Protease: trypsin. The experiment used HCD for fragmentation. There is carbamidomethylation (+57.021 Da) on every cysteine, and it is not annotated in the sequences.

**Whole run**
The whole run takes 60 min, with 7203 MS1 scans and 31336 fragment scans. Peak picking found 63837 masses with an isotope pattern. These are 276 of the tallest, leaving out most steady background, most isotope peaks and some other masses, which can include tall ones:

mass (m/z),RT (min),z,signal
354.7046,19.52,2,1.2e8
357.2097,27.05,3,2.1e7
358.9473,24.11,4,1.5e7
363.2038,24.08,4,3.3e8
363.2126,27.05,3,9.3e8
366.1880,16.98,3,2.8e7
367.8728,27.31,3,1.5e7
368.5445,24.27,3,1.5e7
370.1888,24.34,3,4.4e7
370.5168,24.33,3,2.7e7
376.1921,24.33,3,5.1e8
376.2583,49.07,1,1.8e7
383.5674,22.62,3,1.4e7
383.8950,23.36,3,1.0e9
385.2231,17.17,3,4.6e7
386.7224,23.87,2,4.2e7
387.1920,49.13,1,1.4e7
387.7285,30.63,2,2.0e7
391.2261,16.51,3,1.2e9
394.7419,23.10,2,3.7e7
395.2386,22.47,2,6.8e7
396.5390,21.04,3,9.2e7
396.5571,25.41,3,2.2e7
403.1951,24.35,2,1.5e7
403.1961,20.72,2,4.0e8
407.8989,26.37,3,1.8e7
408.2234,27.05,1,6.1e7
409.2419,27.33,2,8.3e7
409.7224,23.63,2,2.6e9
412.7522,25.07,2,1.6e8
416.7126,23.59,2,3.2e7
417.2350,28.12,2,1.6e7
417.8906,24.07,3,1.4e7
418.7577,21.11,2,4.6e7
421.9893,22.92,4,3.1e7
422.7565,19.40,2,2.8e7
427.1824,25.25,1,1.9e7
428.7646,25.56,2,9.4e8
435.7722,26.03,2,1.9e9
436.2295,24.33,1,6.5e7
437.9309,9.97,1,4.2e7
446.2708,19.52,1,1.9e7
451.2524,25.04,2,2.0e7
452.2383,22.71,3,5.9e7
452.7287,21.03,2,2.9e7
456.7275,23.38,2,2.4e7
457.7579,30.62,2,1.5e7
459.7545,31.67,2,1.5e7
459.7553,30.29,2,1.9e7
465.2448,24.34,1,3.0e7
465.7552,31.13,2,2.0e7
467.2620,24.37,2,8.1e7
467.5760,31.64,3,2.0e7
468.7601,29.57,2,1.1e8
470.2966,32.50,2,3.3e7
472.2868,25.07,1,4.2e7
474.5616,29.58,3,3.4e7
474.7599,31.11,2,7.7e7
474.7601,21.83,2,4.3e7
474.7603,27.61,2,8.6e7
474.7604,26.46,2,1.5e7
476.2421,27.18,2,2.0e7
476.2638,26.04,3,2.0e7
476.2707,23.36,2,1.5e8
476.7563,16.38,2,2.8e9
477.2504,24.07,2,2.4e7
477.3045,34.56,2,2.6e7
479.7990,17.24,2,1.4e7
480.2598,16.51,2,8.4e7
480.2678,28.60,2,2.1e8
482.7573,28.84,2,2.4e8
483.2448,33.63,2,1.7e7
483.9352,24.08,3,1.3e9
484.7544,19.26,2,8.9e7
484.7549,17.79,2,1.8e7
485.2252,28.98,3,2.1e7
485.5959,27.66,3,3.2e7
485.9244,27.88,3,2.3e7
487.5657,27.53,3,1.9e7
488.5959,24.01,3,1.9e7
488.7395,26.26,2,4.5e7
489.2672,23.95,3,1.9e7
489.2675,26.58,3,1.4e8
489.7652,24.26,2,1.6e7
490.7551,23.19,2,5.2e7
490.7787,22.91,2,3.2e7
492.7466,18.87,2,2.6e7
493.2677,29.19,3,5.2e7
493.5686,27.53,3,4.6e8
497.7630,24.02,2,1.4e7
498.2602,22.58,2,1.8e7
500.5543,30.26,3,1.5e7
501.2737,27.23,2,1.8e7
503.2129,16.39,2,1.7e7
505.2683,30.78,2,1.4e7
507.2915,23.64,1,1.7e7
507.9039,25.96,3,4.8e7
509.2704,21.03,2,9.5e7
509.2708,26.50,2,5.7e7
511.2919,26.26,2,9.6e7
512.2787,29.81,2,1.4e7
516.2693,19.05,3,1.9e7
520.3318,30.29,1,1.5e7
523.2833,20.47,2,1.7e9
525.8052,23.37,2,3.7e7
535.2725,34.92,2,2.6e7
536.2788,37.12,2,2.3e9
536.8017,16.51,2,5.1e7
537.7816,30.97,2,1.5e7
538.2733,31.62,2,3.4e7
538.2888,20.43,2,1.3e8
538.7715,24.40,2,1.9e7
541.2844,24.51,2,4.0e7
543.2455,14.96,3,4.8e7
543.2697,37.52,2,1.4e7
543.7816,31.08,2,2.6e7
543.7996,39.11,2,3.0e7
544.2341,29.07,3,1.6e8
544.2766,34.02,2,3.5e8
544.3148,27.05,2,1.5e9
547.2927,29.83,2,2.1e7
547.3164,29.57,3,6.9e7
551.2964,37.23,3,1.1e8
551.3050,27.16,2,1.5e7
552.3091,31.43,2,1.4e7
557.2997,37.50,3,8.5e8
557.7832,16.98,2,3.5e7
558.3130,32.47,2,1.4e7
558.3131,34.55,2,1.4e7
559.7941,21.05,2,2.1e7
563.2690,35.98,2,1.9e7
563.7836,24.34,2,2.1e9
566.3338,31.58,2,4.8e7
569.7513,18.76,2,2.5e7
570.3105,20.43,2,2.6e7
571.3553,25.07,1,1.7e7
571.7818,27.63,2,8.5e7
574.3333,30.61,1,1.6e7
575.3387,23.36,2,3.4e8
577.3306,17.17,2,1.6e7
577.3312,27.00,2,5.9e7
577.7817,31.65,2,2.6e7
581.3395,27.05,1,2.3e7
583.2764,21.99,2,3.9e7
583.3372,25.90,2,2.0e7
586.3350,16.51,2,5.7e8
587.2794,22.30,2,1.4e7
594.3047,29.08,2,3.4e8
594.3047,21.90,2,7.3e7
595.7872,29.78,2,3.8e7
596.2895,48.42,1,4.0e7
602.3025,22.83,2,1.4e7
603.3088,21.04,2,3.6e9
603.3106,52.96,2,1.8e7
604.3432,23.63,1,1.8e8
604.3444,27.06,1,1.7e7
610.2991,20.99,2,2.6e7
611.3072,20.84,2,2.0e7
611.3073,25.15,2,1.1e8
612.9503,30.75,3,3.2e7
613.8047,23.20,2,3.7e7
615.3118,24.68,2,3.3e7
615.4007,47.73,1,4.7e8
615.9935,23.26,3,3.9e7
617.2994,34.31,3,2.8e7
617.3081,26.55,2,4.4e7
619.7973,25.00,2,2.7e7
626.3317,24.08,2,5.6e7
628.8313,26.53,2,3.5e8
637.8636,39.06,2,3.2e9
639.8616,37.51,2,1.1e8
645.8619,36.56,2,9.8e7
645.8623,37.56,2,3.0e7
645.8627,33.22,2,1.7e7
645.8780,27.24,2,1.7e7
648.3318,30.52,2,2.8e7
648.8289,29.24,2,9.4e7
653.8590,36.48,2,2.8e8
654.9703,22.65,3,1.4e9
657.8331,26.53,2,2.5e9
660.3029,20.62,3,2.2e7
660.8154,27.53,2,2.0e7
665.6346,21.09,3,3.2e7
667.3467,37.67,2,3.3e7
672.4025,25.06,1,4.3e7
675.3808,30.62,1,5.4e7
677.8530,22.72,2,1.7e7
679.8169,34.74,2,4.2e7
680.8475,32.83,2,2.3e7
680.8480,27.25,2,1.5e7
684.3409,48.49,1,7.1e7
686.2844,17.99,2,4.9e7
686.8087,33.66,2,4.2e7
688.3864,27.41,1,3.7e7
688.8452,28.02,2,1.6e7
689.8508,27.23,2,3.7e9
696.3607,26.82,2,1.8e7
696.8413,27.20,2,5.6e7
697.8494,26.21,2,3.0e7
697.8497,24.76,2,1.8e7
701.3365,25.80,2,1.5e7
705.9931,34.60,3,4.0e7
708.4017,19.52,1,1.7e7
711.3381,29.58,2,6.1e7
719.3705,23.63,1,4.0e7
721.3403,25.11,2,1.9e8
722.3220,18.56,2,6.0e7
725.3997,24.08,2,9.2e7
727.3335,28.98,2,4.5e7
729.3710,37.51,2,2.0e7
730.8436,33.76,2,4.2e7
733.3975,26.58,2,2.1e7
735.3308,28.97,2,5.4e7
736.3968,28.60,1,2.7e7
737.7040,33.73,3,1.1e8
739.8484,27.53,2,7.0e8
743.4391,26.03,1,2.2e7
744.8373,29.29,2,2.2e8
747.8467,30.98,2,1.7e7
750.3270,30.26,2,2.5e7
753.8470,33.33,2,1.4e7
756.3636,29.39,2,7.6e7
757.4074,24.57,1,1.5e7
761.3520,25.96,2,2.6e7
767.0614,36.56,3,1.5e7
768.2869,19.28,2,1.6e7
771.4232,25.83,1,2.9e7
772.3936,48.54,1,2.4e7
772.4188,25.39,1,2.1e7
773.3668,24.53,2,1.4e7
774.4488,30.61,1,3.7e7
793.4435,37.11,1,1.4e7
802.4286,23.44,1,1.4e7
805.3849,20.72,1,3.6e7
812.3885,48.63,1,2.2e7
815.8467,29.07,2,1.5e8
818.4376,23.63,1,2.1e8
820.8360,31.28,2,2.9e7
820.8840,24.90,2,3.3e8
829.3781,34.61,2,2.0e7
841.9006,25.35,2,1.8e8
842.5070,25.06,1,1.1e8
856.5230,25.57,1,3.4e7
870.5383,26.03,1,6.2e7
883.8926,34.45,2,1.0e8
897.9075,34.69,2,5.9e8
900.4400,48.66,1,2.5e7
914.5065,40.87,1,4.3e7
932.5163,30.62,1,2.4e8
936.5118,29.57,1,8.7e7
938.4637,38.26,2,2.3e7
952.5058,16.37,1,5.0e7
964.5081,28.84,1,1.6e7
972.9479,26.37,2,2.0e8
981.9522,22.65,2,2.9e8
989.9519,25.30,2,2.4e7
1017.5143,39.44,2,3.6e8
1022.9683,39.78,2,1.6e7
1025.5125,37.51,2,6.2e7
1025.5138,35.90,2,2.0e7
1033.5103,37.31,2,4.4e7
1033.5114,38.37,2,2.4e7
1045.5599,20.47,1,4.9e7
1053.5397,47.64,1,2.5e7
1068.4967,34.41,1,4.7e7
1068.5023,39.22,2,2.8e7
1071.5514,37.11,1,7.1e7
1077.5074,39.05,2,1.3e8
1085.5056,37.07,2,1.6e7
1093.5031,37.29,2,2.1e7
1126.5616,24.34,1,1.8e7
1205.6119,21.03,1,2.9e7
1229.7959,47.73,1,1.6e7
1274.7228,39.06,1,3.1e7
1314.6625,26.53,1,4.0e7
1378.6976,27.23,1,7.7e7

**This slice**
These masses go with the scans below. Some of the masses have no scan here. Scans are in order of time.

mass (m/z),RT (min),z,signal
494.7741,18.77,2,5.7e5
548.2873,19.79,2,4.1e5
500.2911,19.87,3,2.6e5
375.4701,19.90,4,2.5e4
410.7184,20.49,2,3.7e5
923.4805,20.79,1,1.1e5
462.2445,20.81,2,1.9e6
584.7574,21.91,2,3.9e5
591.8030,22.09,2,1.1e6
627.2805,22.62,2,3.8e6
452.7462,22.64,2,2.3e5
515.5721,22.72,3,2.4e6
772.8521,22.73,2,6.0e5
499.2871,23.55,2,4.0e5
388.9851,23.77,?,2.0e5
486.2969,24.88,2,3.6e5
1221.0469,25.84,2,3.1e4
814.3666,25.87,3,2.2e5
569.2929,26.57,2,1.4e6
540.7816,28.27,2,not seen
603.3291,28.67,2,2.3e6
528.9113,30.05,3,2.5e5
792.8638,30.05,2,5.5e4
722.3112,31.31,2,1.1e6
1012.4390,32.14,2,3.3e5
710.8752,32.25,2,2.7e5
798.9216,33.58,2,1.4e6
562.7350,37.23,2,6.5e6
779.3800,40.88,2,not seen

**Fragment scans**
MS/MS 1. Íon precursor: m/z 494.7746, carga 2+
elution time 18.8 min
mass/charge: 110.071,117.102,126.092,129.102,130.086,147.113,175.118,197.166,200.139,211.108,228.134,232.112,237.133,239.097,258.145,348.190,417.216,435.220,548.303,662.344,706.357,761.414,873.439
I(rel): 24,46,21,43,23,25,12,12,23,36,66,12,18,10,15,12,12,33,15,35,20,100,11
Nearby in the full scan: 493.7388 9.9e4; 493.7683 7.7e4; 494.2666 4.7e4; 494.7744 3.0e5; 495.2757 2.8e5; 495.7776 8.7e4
Interpreted peaks: 147.113 (y1), 348.190 (y3), 435.220 (y4), 548.303 (y5), 662.344 (y6), 761.414 (y7), 228.134 (b2), 129.102 (y1-H2O), 130.086 (y1-NH3), 211.108 (b2-NH3), 200.139 (a2)
Best candidate: VQVNISNSK [high, 99%]

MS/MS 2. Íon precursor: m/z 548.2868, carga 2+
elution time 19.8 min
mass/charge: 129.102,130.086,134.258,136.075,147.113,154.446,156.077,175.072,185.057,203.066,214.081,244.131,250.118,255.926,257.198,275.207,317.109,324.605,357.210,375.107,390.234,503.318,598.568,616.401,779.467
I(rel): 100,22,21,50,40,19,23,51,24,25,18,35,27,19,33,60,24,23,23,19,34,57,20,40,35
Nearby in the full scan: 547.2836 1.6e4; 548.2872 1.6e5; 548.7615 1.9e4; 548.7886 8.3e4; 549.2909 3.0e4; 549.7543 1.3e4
Interpreted peaks: 147.113 (y1), 275.207 (y2), 390.234 (y3), 503.318 (y4), 616.401 (y5), 779.467 (y6), 203.066 (b2), 317.109 (b3), 129.102 (y1-H2O), 130.086 (y1-NH3), 257.198 (y2-H2O), 185.057 (b2-H2O), 175.072 (a2), 244.131 (int(DK)), 357.210 (int(IDK)), 136.075 (imm Y)
Best candidate: DSNYLIDKK [high, 99%]

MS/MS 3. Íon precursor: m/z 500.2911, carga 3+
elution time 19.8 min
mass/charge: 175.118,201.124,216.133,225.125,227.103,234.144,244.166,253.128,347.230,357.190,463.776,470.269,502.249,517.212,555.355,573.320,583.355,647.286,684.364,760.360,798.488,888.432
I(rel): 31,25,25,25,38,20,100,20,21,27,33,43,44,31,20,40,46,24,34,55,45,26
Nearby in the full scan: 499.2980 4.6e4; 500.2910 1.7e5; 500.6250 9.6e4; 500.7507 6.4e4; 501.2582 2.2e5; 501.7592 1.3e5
Interpreted peaks: 234.144 (y2), 347.230 (y3), 573.320 (y5), 357.190 (b3), 470.269 (b4), 583.355 (b5), 798.488 (b7), 463.776 (b8++), 216.133 (y2-H2O), 684.364 (y6-NH3), 201.124 (int(IS)), 227.103 (int(PE))
Best candidate: RAEIISKQPELSK [high, 99%]

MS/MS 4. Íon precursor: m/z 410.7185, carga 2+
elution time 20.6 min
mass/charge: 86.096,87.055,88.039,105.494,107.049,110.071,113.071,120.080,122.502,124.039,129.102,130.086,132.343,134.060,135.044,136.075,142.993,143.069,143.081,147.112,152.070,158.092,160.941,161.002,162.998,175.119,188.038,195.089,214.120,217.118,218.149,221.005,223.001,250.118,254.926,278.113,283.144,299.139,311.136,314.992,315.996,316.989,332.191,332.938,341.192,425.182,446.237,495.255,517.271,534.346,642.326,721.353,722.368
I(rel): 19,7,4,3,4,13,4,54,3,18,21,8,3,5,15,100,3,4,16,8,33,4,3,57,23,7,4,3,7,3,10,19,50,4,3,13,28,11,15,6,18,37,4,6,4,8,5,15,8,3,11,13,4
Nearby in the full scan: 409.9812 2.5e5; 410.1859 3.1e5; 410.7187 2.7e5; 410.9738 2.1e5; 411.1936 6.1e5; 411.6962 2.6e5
Interpreted peaks: none made
Best candidate: none found

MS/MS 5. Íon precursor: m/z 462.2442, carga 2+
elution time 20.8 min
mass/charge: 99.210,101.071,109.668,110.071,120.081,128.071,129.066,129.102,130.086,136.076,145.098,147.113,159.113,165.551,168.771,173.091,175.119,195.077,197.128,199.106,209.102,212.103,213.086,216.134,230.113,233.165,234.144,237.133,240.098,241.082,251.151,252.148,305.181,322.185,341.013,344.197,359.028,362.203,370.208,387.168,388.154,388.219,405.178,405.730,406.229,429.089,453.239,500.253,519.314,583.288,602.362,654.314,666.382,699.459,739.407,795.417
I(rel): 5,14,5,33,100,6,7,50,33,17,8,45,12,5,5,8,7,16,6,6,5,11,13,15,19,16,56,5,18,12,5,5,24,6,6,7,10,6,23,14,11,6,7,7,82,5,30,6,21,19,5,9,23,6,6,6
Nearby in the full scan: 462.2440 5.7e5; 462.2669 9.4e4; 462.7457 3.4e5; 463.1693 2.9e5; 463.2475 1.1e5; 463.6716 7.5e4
Interpreted peaks: 147.113 (y1), 234.144 (y2), 305.181 (y3), 406.229 (y4), 519.314 (y5), 666.382 (y6), 795.417 (y7), 405.178 (b3), 129.102 (y1-H2O), 130.086 (y1-NH3), 216.134 (y2-H2O), 388.219 (y4-H2O), 251.151 (y5-H2O++), 240.098 (b2-H2O), 241.082 (b2-NH3), 387.168 (b3-H2O), 388.154 (b3-NH3), 500.253 (b4-H2O), 101.071 (a1), 230.113 (a2), 453.239 (prec-H2O++), 145.098 (int(TA-CO)), 173.091 (int(TA)), 120.081 (imm F)
Best candidate: QEFITASK [high, 99%]

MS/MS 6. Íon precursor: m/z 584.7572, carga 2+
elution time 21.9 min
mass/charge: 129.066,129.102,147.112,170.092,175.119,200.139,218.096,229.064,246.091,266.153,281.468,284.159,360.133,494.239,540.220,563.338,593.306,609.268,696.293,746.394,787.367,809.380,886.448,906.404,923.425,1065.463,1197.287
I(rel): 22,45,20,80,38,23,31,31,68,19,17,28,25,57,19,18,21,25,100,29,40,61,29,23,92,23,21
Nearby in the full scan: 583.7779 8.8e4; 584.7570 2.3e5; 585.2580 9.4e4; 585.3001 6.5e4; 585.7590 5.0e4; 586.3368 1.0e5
Interpreted peaks: 175.119 (y1), 494.239 (y4), 609.268 (y5), 696.293 (y6), 809.380 (y7), 923.425 (y8), 246.091 (b2), 360.133 (b3), 906.404 (y8-NH3), 229.064 (b2-NH3), 218.096 (a2)
Best candidate: NMNISDSTMR [high, 99%]

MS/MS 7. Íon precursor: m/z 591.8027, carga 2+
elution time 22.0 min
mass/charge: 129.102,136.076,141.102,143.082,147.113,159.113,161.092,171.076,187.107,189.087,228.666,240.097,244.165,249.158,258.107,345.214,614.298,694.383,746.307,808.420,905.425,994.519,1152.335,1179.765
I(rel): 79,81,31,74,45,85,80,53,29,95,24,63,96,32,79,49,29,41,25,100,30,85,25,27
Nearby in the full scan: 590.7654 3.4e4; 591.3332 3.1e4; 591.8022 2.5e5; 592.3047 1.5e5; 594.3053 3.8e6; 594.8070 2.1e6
Interpreted peaks: 147.113 (y1), 244.165 (y2), 345.214 (y3), 694.383 (y6), 808.420 (y7), 994.519 (y9), 189.087 (b2), 129.102 (y1-H2O), 171.076 (b2-H2O), 258.107 (b3-H2O), 161.092 (a2), 159.113 (int(SV-CO)), 187.107 (int(SV))
Best candidate: STSVNTTFTPK [high, 99%]

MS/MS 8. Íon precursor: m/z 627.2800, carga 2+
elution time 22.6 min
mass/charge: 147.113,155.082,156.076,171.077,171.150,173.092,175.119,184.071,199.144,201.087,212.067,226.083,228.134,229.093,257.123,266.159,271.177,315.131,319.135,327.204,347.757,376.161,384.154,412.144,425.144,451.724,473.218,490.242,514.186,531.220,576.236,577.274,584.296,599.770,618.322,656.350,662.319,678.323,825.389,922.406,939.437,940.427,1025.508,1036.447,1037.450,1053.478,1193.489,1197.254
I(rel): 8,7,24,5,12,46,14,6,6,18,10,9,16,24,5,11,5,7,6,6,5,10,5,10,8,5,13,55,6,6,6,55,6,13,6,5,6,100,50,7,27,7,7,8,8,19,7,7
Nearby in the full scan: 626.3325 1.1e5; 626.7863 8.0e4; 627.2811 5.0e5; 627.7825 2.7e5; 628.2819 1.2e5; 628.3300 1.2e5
Interpreted peaks: 175.119 (y1), 490.242 (y4), 577.274 (y5), 678.323 (y6), 825.389 (y7), 939.437 (y8), 1053.478 (y9), 201.087 (b2), 315.131 (b3), 576.236 (b5), 376.161 (y3-NH3), 473.218 (y4-NH3), 922.406 (y8-NH3), 1036.447 (y9-NH3), 412.144 (b4-NH3), 173.092 (a2), 229.093 (int(NN)), 1037.450 (y9-NH3 M+1)
Best candidate: AENNFTSPMSR [high, 99%]

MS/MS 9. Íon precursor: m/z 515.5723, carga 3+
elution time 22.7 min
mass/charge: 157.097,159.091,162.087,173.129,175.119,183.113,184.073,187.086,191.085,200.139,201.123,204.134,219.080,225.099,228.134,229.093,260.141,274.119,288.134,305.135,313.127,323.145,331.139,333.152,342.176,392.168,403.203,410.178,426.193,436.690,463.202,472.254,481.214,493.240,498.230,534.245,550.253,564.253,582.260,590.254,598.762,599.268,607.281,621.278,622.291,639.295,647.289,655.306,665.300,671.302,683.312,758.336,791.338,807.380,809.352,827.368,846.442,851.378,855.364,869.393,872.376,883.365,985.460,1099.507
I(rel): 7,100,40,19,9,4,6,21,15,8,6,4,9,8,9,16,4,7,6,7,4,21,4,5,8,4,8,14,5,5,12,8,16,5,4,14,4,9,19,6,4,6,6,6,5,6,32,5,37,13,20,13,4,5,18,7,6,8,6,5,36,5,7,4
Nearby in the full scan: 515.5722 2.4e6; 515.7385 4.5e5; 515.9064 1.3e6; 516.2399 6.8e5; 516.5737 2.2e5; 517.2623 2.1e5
Interpreted peaks: 175.119 (y1), 403.203 (y3), 534.245 (y4), 671.302 (y5), 758.336 (y6), 872.376 (y7), 436.690 (y7++), 985.460 (y8), 493.240 (y8++), 1099.507 (y9), 550.253 (y9++), 607.281 (y10++), 219.080 (b2), 855.364 (y7-NH3), 598.762 (y10-NH3++), 655.306 (y11-NH3++), 191.085 (a2), 342.176 (int(LNN)), 599.268 (y10-NH3++ M+1)
Best candidate: MSLNNINSHMNNR [high, 99%]

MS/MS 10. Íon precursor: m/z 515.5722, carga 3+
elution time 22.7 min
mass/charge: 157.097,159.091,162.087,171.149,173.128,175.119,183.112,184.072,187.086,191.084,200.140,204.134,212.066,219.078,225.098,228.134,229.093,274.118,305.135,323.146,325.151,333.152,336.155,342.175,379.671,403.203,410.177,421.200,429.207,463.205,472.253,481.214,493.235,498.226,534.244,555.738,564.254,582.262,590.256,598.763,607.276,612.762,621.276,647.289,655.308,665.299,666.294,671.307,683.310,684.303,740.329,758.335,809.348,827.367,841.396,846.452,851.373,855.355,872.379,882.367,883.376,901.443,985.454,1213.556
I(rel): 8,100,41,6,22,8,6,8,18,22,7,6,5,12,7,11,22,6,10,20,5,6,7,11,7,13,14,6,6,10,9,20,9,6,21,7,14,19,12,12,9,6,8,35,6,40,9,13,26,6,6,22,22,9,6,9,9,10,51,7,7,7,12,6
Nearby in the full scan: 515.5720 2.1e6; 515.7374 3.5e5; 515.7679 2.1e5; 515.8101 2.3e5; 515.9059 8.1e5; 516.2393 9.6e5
Same precursor as scan 9 and at about the same time. The peaks in common include scan 9's y3, y4, y5, y6, y7, y8, y8++ and y10++.
Interpreted peaks: 175.119 (y1), 403.203 (y3), 534.244 (y4), 671.307 (y5), 336.155 (y5++), 758.335 (y6), 379.671 (y6++), 872.379 (y7), 985.454 (y8), 493.235 (y8++), 1213.556 (y10), 607.276 (y10++), 219.078 (b2), 740.329 (y6-H2O), 855.355 (y7-NH3), 598.763 (y10-NH3++), 655.308 (y11-NH3++), 191.084 (a2), 342.175 (int(LNN)), 429.207 (int(SLNN))
Best candidate: MSLNNINSHMNNR [high, 99%]

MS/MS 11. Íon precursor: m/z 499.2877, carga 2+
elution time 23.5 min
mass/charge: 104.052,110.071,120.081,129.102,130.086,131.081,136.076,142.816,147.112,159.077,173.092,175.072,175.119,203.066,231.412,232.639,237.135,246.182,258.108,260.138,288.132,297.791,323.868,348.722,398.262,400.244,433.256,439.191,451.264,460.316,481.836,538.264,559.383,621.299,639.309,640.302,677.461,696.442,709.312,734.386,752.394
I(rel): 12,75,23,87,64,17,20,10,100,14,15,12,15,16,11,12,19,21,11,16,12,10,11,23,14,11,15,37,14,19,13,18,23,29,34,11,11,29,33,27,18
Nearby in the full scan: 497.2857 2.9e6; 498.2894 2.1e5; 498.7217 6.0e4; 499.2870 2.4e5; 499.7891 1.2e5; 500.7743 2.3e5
Interpreted peaks: 147.112 (y1), 246.182 (y2), 460.316 (y4), 559.383 (y5), 696.442 (y6), 348.722 (y6++), 398.262 (y7++), 203.066 (b2), 439.191 (b4), 538.264 (b5), 639.309 (b6), 752.394 (b7), 129.102 (y1-H2O), 130.086 (y1-NH3), 433.256 (y8-NH3++), 621.299 (b6-H2O), 734.386 (b7-H2O), 175.072 (a2), 237.135 (int(VH)), 451.264 (int(HVTL)), 110.071 (imm H)
Best candidate: DSVHVTLVK [high, 99%]

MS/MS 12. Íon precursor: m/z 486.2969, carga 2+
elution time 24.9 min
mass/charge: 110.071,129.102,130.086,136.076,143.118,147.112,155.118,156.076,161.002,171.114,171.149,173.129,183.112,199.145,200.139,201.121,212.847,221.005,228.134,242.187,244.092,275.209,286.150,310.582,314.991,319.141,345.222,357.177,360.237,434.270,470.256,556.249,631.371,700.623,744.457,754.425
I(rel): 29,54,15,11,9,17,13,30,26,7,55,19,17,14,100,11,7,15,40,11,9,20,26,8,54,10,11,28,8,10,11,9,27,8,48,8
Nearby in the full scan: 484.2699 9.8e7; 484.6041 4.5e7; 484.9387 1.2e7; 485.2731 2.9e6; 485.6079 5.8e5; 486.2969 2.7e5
Interpreted peaks: none made
Best candidate: none found

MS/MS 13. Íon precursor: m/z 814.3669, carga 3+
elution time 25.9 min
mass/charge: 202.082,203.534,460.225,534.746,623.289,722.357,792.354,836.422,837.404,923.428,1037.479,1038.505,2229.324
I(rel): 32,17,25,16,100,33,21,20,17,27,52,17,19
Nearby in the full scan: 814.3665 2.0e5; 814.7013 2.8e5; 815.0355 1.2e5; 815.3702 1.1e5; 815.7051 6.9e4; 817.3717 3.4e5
Interpreted peaks: 460.225 (y4), 623.289 (y5), 722.357 (y6), 923.428 (y8), 1037.479 (y9), 202.082 (b2), 792.354 (b7)
Best candidate: SNKNSFNYTSNFNSNVYNGNR [fairly high, 90%]

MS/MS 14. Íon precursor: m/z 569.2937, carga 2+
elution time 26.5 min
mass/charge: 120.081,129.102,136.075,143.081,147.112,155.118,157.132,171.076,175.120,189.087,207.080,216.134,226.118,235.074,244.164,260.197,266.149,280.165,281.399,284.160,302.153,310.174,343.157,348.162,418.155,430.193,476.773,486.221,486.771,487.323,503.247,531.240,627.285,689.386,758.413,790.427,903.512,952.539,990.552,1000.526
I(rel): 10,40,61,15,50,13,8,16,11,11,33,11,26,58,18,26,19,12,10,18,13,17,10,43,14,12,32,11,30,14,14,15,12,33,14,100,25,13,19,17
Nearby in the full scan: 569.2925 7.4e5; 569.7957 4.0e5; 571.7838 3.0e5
Interpreted peaks: 147.112 (y1), 260.197 (y2), 487.323 (y4), 689.386 (y6), 790.427 (y7), 903.512 (y8), 990.552 (y9), 235.074 (b2), 348.162 (b3), 129.102 (y1-H2O), 486.771 (y9-H2O++), 171.076 (b2-CH4SO), 284.160 (b3-CH4SO), 207.080 (a2), 189.087 (int(TS)), 418.155 (int(TSDN)), 430.193 (int(SDNI))
Best candidate: M(ox)SITSDNILK [high, 99%]

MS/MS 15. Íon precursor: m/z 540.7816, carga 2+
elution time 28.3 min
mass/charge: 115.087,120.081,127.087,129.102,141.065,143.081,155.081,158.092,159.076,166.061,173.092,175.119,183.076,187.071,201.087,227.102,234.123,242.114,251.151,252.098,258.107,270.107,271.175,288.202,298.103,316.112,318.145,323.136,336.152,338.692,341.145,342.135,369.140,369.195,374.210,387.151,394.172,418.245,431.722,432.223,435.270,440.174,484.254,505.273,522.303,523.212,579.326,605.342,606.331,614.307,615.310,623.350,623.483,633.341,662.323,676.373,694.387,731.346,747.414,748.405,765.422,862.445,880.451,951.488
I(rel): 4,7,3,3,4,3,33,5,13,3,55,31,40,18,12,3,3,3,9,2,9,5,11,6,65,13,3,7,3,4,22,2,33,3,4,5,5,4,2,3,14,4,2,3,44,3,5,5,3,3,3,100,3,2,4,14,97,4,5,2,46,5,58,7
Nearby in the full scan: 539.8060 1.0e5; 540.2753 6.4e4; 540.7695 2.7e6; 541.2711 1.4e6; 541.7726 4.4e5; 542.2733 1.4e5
Interpreted peaks: 175.119 (y1), 288.202 (y2), 435.270 (y3), 522.303 (y4), 623.350 (y5), 694.387 (y6), 765.422 (y7), 880.451 (y8), 951.488 (y9), 201.087 (b2), 316.112 (b3), 387.151 (b4), 158.092 (y1-NH3), 271.175 (y2-NH3), 418.245 (y3-NH3), 505.273 (y4-NH3), 605.342 (y5-H2O), 676.373 (y6-H2O), 338.692 (y6-H2O++), 747.414 (y7-H2O), 748.405 (y7-NH3), 374.210 (y7-H2O++), 862.445 (y8-H2O), 431.722 (y8-H2O++), 183.076 (b2-H2O), 298.103 (b3-H2O), 369.140 (b4-H2O), 440.174 (b5-H2O), 173.092 (a2), 115.087 (int(AA-CO)), 143.081 (int(AA)), 159.076 (int(AD-CO)), 187.071 (int(AD)), 258.107 (int(ADA)), 318.145 (int(TSF-H2O)), 336.152 (int(TSF)), 120.081 (imm F), 432.223 (y8-H2O++ M+1)
Best candidate: Q(deam)ADAATSFLR [fairly high, 90%]

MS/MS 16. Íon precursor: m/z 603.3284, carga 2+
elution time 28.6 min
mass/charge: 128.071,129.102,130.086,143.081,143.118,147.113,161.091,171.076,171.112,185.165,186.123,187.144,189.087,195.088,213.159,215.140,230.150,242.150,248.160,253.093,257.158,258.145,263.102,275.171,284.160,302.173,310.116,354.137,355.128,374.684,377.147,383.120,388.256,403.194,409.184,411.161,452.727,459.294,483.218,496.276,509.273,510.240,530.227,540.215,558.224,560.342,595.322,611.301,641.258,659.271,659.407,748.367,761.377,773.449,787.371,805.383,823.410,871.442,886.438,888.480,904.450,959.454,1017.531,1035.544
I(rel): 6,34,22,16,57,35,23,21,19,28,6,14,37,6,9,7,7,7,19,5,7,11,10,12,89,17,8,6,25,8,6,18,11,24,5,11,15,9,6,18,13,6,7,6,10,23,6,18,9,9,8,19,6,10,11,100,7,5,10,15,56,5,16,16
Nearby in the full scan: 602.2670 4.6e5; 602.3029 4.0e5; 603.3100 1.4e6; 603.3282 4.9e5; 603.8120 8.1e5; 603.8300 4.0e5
Interpreted peaks: 147.113 (y1), 275.171 (y2), 388.256 (y3), 459.294 (y4), 560.342 (y5), 659.407 (y6), 773.449 (y7), 888.480 (y8), 1035.544 (y9), 171.112 (b2), 129.102 (y1-H2O), 130.086 (y1-NH3), 257.158 (y2-H2O), 258.145 (y2-NH3), 871.442 (y8-NH3), 1017.531 (y9-H2O), 509.273 (y9-H2O++), 530.227 (b5-NH3), 143.118 (a2), 377.147 (int(FDN))
Best candidate: AVFDNVTAIQK [high, 99%]
Another precursor seems to contribute: STLVGHDTFTK, 2+, precursor 603.31. Ions: 189.087 (b2), 248.160 (y2), 302.173 (b3), 496.276 (y4), 595.322 (b6), 611.301 (y5), 748.367 (y6), 805.383 (y7), 904.450 (y8)

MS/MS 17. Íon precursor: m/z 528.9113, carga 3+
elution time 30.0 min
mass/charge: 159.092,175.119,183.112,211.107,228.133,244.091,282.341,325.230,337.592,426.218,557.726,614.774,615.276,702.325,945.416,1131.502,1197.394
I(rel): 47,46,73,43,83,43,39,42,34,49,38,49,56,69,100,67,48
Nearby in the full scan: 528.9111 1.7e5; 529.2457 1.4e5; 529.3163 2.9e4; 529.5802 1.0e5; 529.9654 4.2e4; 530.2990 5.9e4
Interpreted peaks: 175.119 (y1), 426.218 (y3), 702.325 (y5), 945.416 (y7), 1131.502 (y8), 614.774 (y9++), 228.133 (b2), 211.107 (b2-NH3), 244.091 (int(NE)), 159.092 (imm W), 615.276 (y9++ M+1)
Best candidate: LNEPWDQFEHNR [high, 99%]

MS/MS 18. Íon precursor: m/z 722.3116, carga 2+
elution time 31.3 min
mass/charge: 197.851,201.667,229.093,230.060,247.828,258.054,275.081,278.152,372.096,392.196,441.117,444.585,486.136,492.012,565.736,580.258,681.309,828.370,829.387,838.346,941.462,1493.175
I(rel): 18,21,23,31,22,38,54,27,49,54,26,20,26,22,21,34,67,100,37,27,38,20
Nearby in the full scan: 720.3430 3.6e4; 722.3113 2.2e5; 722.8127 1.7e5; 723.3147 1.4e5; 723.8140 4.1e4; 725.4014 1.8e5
Interpreted peaks: 278.152 (y2), 392.196 (y3), 580.258 (y5), 681.309 (y6), 828.370 (y7), 941.462 (y8), 275.081 (b2), 258.054 (b2-NH3), 372.096 (b3-NH3), 486.136 (b4-NH3), 229.093 (int(NN))
Best candidate: CNNNIFTGMNMK [high, 99%]

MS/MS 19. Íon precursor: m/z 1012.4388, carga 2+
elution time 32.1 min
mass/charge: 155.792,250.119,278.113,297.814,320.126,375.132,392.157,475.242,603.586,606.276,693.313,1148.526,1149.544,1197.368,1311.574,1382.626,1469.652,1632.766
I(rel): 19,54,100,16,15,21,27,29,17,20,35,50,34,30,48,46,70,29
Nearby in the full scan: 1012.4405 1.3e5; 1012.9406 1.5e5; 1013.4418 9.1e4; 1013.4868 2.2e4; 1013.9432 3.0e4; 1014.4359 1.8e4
Interpreted peaks: 475.242 (y3), 606.276 (y4), 693.313 (y5), 1148.526 (y9), 1311.574 (y10), 1382.626 (y11), 1469.652 (y12), 278.113 (b2), 392.157 (b3), 375.132 (b3-NH3), 250.119 (a2)
Best candidate: NYNYSAYNNNLSMWNR [high, 99%]

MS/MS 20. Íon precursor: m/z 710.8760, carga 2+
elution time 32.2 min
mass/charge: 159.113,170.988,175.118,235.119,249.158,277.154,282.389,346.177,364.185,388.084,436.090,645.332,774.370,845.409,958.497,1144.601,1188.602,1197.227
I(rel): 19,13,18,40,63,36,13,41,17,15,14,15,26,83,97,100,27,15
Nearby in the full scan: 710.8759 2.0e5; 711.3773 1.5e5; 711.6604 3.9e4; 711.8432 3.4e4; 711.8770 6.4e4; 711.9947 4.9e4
Interpreted peaks: 175.118 (y1), 645.332 (y5), 774.370 (y6), 845.409 (y7), 958.497 (y8), 1144.601 (y10), 277.154 (b2), 364.185 (b3), 346.177 (b3-H2O), 249.158 (a2)
Best candidate: YLSVLAENENLR [high, 99%]

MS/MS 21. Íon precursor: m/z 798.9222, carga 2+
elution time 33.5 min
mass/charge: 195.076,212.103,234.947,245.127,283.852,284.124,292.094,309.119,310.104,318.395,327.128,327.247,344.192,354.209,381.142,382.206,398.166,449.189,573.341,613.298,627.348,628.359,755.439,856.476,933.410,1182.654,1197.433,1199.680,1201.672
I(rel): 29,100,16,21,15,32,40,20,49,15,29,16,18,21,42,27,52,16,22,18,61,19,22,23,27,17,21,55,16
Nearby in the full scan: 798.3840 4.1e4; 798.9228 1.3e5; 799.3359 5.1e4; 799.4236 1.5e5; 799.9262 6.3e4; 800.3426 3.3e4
Interpreted peaks: 627.348 (y6), 755.439 (y7), 856.476 (y8), 1199.680 (y11), 212.103 (b2), 327.128 (b3), 398.166 (b4), 1182.654 (y11-NH3), 195.076 (b2-NH3), 309.119 (b3-H2O), 310.104 (b3-NH3), 381.142 (b4-NH3), 245.127 (int(PF)), 284.124 (int(PDA)), 382.206 (int(PGNI)), 573.341 (int(PFVTK))
Best candidate: NPDAPFVTKPGNILN [fairly high, 90%]

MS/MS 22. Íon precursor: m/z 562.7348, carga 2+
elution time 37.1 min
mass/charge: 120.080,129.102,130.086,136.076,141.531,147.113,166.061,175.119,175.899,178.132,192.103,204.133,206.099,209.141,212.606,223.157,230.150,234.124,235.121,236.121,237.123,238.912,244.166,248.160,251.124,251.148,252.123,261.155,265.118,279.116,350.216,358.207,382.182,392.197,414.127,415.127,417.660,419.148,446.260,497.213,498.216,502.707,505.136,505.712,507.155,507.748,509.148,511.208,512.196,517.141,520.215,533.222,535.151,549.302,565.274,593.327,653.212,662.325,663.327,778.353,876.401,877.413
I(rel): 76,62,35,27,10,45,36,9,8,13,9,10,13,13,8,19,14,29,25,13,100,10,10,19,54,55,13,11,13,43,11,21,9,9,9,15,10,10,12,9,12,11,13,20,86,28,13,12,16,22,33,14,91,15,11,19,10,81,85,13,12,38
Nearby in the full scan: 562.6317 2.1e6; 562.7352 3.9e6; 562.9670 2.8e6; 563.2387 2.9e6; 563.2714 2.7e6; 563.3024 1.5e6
Interpreted peaks: none made
Best candidate: unidentified

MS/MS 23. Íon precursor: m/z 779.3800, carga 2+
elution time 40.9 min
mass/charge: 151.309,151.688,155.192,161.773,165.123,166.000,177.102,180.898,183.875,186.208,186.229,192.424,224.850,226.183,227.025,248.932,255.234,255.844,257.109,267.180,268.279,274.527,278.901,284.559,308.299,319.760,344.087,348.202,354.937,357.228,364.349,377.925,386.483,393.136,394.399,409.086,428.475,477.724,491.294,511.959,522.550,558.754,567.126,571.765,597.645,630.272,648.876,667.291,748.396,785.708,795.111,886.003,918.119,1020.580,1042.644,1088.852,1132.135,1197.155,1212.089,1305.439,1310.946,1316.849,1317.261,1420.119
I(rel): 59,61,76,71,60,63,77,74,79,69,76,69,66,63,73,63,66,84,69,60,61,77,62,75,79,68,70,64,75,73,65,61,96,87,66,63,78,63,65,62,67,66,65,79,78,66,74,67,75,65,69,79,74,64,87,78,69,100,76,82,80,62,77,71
Interpreted peaks: none made
Best candidate: none found

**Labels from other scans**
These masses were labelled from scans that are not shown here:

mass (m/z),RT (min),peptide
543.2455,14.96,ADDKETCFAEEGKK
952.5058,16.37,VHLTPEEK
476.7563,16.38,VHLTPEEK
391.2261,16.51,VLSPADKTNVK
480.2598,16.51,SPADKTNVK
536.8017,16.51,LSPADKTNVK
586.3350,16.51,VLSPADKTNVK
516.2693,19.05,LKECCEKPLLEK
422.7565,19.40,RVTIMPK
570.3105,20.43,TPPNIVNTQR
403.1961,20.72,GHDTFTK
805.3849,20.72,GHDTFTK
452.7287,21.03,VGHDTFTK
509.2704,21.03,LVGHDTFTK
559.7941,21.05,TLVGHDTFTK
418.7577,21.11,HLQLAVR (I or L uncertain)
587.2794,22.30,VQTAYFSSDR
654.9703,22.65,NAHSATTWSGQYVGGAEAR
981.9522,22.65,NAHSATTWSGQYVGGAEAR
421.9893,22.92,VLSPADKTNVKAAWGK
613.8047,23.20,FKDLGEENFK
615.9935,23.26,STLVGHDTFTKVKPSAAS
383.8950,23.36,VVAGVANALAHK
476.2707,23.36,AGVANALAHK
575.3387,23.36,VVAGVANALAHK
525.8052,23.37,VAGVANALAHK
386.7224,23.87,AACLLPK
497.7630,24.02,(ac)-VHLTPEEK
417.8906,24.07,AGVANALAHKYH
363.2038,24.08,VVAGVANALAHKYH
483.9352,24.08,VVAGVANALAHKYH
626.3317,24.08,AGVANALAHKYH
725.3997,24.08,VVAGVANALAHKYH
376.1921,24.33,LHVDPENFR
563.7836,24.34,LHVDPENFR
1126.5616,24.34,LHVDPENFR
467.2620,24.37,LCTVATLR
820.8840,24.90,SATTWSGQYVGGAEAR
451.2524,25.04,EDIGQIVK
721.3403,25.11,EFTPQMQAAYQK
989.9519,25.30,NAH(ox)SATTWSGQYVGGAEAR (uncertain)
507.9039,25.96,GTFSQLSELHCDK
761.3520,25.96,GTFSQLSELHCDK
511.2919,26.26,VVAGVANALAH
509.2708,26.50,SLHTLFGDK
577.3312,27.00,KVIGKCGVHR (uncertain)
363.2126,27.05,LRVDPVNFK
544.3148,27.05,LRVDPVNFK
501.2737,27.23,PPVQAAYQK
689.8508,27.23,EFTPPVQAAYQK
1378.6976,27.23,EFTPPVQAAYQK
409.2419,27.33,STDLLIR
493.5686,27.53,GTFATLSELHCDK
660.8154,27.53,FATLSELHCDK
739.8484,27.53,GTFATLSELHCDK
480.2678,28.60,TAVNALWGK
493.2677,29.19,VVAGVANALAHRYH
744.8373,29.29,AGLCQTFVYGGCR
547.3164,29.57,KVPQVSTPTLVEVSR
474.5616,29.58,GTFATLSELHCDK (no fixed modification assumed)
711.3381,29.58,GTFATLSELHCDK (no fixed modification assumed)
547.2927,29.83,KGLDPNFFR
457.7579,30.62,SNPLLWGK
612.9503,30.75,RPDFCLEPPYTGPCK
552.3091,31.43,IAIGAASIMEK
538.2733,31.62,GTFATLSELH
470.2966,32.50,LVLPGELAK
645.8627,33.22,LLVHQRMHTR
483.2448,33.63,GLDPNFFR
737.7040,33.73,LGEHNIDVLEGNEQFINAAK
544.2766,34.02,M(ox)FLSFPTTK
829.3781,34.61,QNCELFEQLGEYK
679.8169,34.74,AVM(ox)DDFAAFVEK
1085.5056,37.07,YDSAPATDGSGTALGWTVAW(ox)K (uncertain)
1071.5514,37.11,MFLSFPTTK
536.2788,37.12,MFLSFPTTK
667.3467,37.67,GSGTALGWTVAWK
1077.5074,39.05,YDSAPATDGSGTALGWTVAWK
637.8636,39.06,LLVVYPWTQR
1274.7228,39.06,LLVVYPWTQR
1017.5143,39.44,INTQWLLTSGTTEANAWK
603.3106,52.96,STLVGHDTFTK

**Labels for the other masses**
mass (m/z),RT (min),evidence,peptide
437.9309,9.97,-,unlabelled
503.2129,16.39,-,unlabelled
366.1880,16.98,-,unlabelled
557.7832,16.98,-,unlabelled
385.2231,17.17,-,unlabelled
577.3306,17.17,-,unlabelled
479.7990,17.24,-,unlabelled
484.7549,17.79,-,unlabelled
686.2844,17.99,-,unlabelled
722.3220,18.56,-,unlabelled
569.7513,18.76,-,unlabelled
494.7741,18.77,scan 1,VQVNISNSK
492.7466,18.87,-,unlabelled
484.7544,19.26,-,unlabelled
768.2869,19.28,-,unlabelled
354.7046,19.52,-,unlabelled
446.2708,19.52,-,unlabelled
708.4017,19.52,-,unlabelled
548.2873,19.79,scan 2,DSNYLIDKK
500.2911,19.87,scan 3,RAEIISKQPELSK
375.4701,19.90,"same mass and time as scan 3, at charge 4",RAEIISKQPELSK
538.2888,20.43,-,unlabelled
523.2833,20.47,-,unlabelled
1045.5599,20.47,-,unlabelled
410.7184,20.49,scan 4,unlabelled
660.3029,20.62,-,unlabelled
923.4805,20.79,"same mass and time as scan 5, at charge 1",QEFITASK
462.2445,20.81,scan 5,QEFITASK
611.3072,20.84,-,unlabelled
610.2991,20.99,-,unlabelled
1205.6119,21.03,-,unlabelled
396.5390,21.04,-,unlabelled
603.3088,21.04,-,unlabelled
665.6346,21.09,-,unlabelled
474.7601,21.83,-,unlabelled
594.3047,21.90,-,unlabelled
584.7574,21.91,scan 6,NMNISDSTMR
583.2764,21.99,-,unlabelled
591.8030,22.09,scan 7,STSVNTTFTPK
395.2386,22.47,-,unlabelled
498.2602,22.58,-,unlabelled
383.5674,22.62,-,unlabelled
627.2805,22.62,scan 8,AENNFTSPMSR
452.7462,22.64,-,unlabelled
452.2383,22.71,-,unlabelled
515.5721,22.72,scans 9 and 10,MSLNNINSHMNNR
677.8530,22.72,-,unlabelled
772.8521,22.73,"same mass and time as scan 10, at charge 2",MSLNNINSHMNNR
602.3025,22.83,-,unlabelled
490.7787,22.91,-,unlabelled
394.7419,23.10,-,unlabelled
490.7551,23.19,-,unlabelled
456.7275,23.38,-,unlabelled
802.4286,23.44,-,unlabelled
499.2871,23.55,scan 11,DSVHVTLVK
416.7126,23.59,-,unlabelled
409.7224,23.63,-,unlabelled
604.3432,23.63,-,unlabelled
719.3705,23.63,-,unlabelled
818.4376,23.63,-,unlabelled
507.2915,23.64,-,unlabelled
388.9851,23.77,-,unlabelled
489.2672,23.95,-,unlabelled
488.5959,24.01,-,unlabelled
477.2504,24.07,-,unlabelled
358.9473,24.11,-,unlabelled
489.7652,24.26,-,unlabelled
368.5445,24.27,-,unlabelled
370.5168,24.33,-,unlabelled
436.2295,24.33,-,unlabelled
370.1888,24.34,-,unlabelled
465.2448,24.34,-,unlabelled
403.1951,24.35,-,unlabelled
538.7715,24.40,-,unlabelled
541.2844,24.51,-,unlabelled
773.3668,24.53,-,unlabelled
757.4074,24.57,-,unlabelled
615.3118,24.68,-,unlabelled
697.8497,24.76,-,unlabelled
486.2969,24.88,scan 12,unlabelled
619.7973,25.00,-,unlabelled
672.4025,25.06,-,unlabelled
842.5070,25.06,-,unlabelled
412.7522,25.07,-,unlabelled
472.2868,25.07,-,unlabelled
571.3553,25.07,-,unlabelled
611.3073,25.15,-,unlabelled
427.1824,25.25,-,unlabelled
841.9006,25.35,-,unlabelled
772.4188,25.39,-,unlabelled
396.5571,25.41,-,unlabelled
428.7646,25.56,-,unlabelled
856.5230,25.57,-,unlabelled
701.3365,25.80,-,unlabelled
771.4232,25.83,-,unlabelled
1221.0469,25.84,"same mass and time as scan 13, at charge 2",SNKNSFNYTSNFNSNVYNGNR
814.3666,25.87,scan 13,SNKNSFNYTSNFNSNVYNGNR
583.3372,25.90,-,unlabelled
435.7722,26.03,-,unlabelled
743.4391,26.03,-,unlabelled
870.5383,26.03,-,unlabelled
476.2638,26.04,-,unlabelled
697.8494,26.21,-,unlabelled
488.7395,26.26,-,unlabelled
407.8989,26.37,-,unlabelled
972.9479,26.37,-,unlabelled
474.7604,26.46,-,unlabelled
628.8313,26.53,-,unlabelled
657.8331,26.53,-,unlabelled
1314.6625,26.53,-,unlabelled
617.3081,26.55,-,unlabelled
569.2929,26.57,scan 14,M(ox)SITSDNILK
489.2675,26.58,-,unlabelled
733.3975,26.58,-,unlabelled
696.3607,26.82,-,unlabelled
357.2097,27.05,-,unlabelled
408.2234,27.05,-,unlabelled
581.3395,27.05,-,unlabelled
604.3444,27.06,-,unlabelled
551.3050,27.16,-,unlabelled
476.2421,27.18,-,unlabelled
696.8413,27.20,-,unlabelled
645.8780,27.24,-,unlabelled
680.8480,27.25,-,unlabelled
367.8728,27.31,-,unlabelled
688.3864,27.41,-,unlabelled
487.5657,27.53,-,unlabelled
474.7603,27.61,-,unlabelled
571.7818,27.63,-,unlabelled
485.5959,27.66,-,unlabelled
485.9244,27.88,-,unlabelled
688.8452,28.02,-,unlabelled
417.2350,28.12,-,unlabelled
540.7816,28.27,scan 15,Q(deam)ADAATSFLR
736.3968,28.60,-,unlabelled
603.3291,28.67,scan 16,AVFDNVTAIQK
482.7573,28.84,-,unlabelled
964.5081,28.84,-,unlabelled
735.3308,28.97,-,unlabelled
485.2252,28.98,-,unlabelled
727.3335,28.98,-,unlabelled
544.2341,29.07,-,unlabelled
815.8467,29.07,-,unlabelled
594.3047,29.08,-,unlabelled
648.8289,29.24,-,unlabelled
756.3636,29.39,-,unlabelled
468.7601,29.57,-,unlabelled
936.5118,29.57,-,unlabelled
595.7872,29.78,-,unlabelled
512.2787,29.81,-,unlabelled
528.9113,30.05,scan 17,LNEPWDQFEHNR
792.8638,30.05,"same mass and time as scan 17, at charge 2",LNEPWDQFEHNR
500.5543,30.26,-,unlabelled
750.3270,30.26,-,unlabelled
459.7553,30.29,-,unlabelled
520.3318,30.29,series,"probably a PEG-type polymer or detergent, one of a series 44.026 Da apart in neutral mass"
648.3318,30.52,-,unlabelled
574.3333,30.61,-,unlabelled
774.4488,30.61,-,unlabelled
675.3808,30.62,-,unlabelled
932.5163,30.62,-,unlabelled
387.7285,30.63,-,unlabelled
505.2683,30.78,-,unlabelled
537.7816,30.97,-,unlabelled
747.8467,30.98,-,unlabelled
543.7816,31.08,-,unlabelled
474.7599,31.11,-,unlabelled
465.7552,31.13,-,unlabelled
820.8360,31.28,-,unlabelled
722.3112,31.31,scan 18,CNNNIFTGMNMK
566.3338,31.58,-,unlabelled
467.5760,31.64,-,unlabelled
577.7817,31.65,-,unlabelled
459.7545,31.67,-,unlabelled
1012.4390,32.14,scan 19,NYNYSAYNNNLSMWNR
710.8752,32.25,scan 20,YLSVLAENENLR
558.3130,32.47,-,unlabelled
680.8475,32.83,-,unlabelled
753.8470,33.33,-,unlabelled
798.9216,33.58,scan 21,NPDAPFVTKPGNILN
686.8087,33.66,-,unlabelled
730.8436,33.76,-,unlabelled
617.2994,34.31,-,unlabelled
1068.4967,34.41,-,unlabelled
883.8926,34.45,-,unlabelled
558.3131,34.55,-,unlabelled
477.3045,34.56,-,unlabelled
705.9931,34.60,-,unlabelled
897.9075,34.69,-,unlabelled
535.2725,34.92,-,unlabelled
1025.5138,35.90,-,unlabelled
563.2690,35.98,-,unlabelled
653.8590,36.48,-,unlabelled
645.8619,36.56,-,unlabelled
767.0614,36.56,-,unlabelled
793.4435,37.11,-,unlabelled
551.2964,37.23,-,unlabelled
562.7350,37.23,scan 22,unlabelled
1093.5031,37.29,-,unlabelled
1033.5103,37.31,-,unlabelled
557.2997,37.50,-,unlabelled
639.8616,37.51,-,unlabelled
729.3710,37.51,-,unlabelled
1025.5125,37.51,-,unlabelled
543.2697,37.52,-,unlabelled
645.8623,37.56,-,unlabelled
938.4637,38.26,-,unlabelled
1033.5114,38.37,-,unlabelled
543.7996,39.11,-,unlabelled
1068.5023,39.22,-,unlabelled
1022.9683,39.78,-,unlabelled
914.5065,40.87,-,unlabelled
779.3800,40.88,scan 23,unlabelled
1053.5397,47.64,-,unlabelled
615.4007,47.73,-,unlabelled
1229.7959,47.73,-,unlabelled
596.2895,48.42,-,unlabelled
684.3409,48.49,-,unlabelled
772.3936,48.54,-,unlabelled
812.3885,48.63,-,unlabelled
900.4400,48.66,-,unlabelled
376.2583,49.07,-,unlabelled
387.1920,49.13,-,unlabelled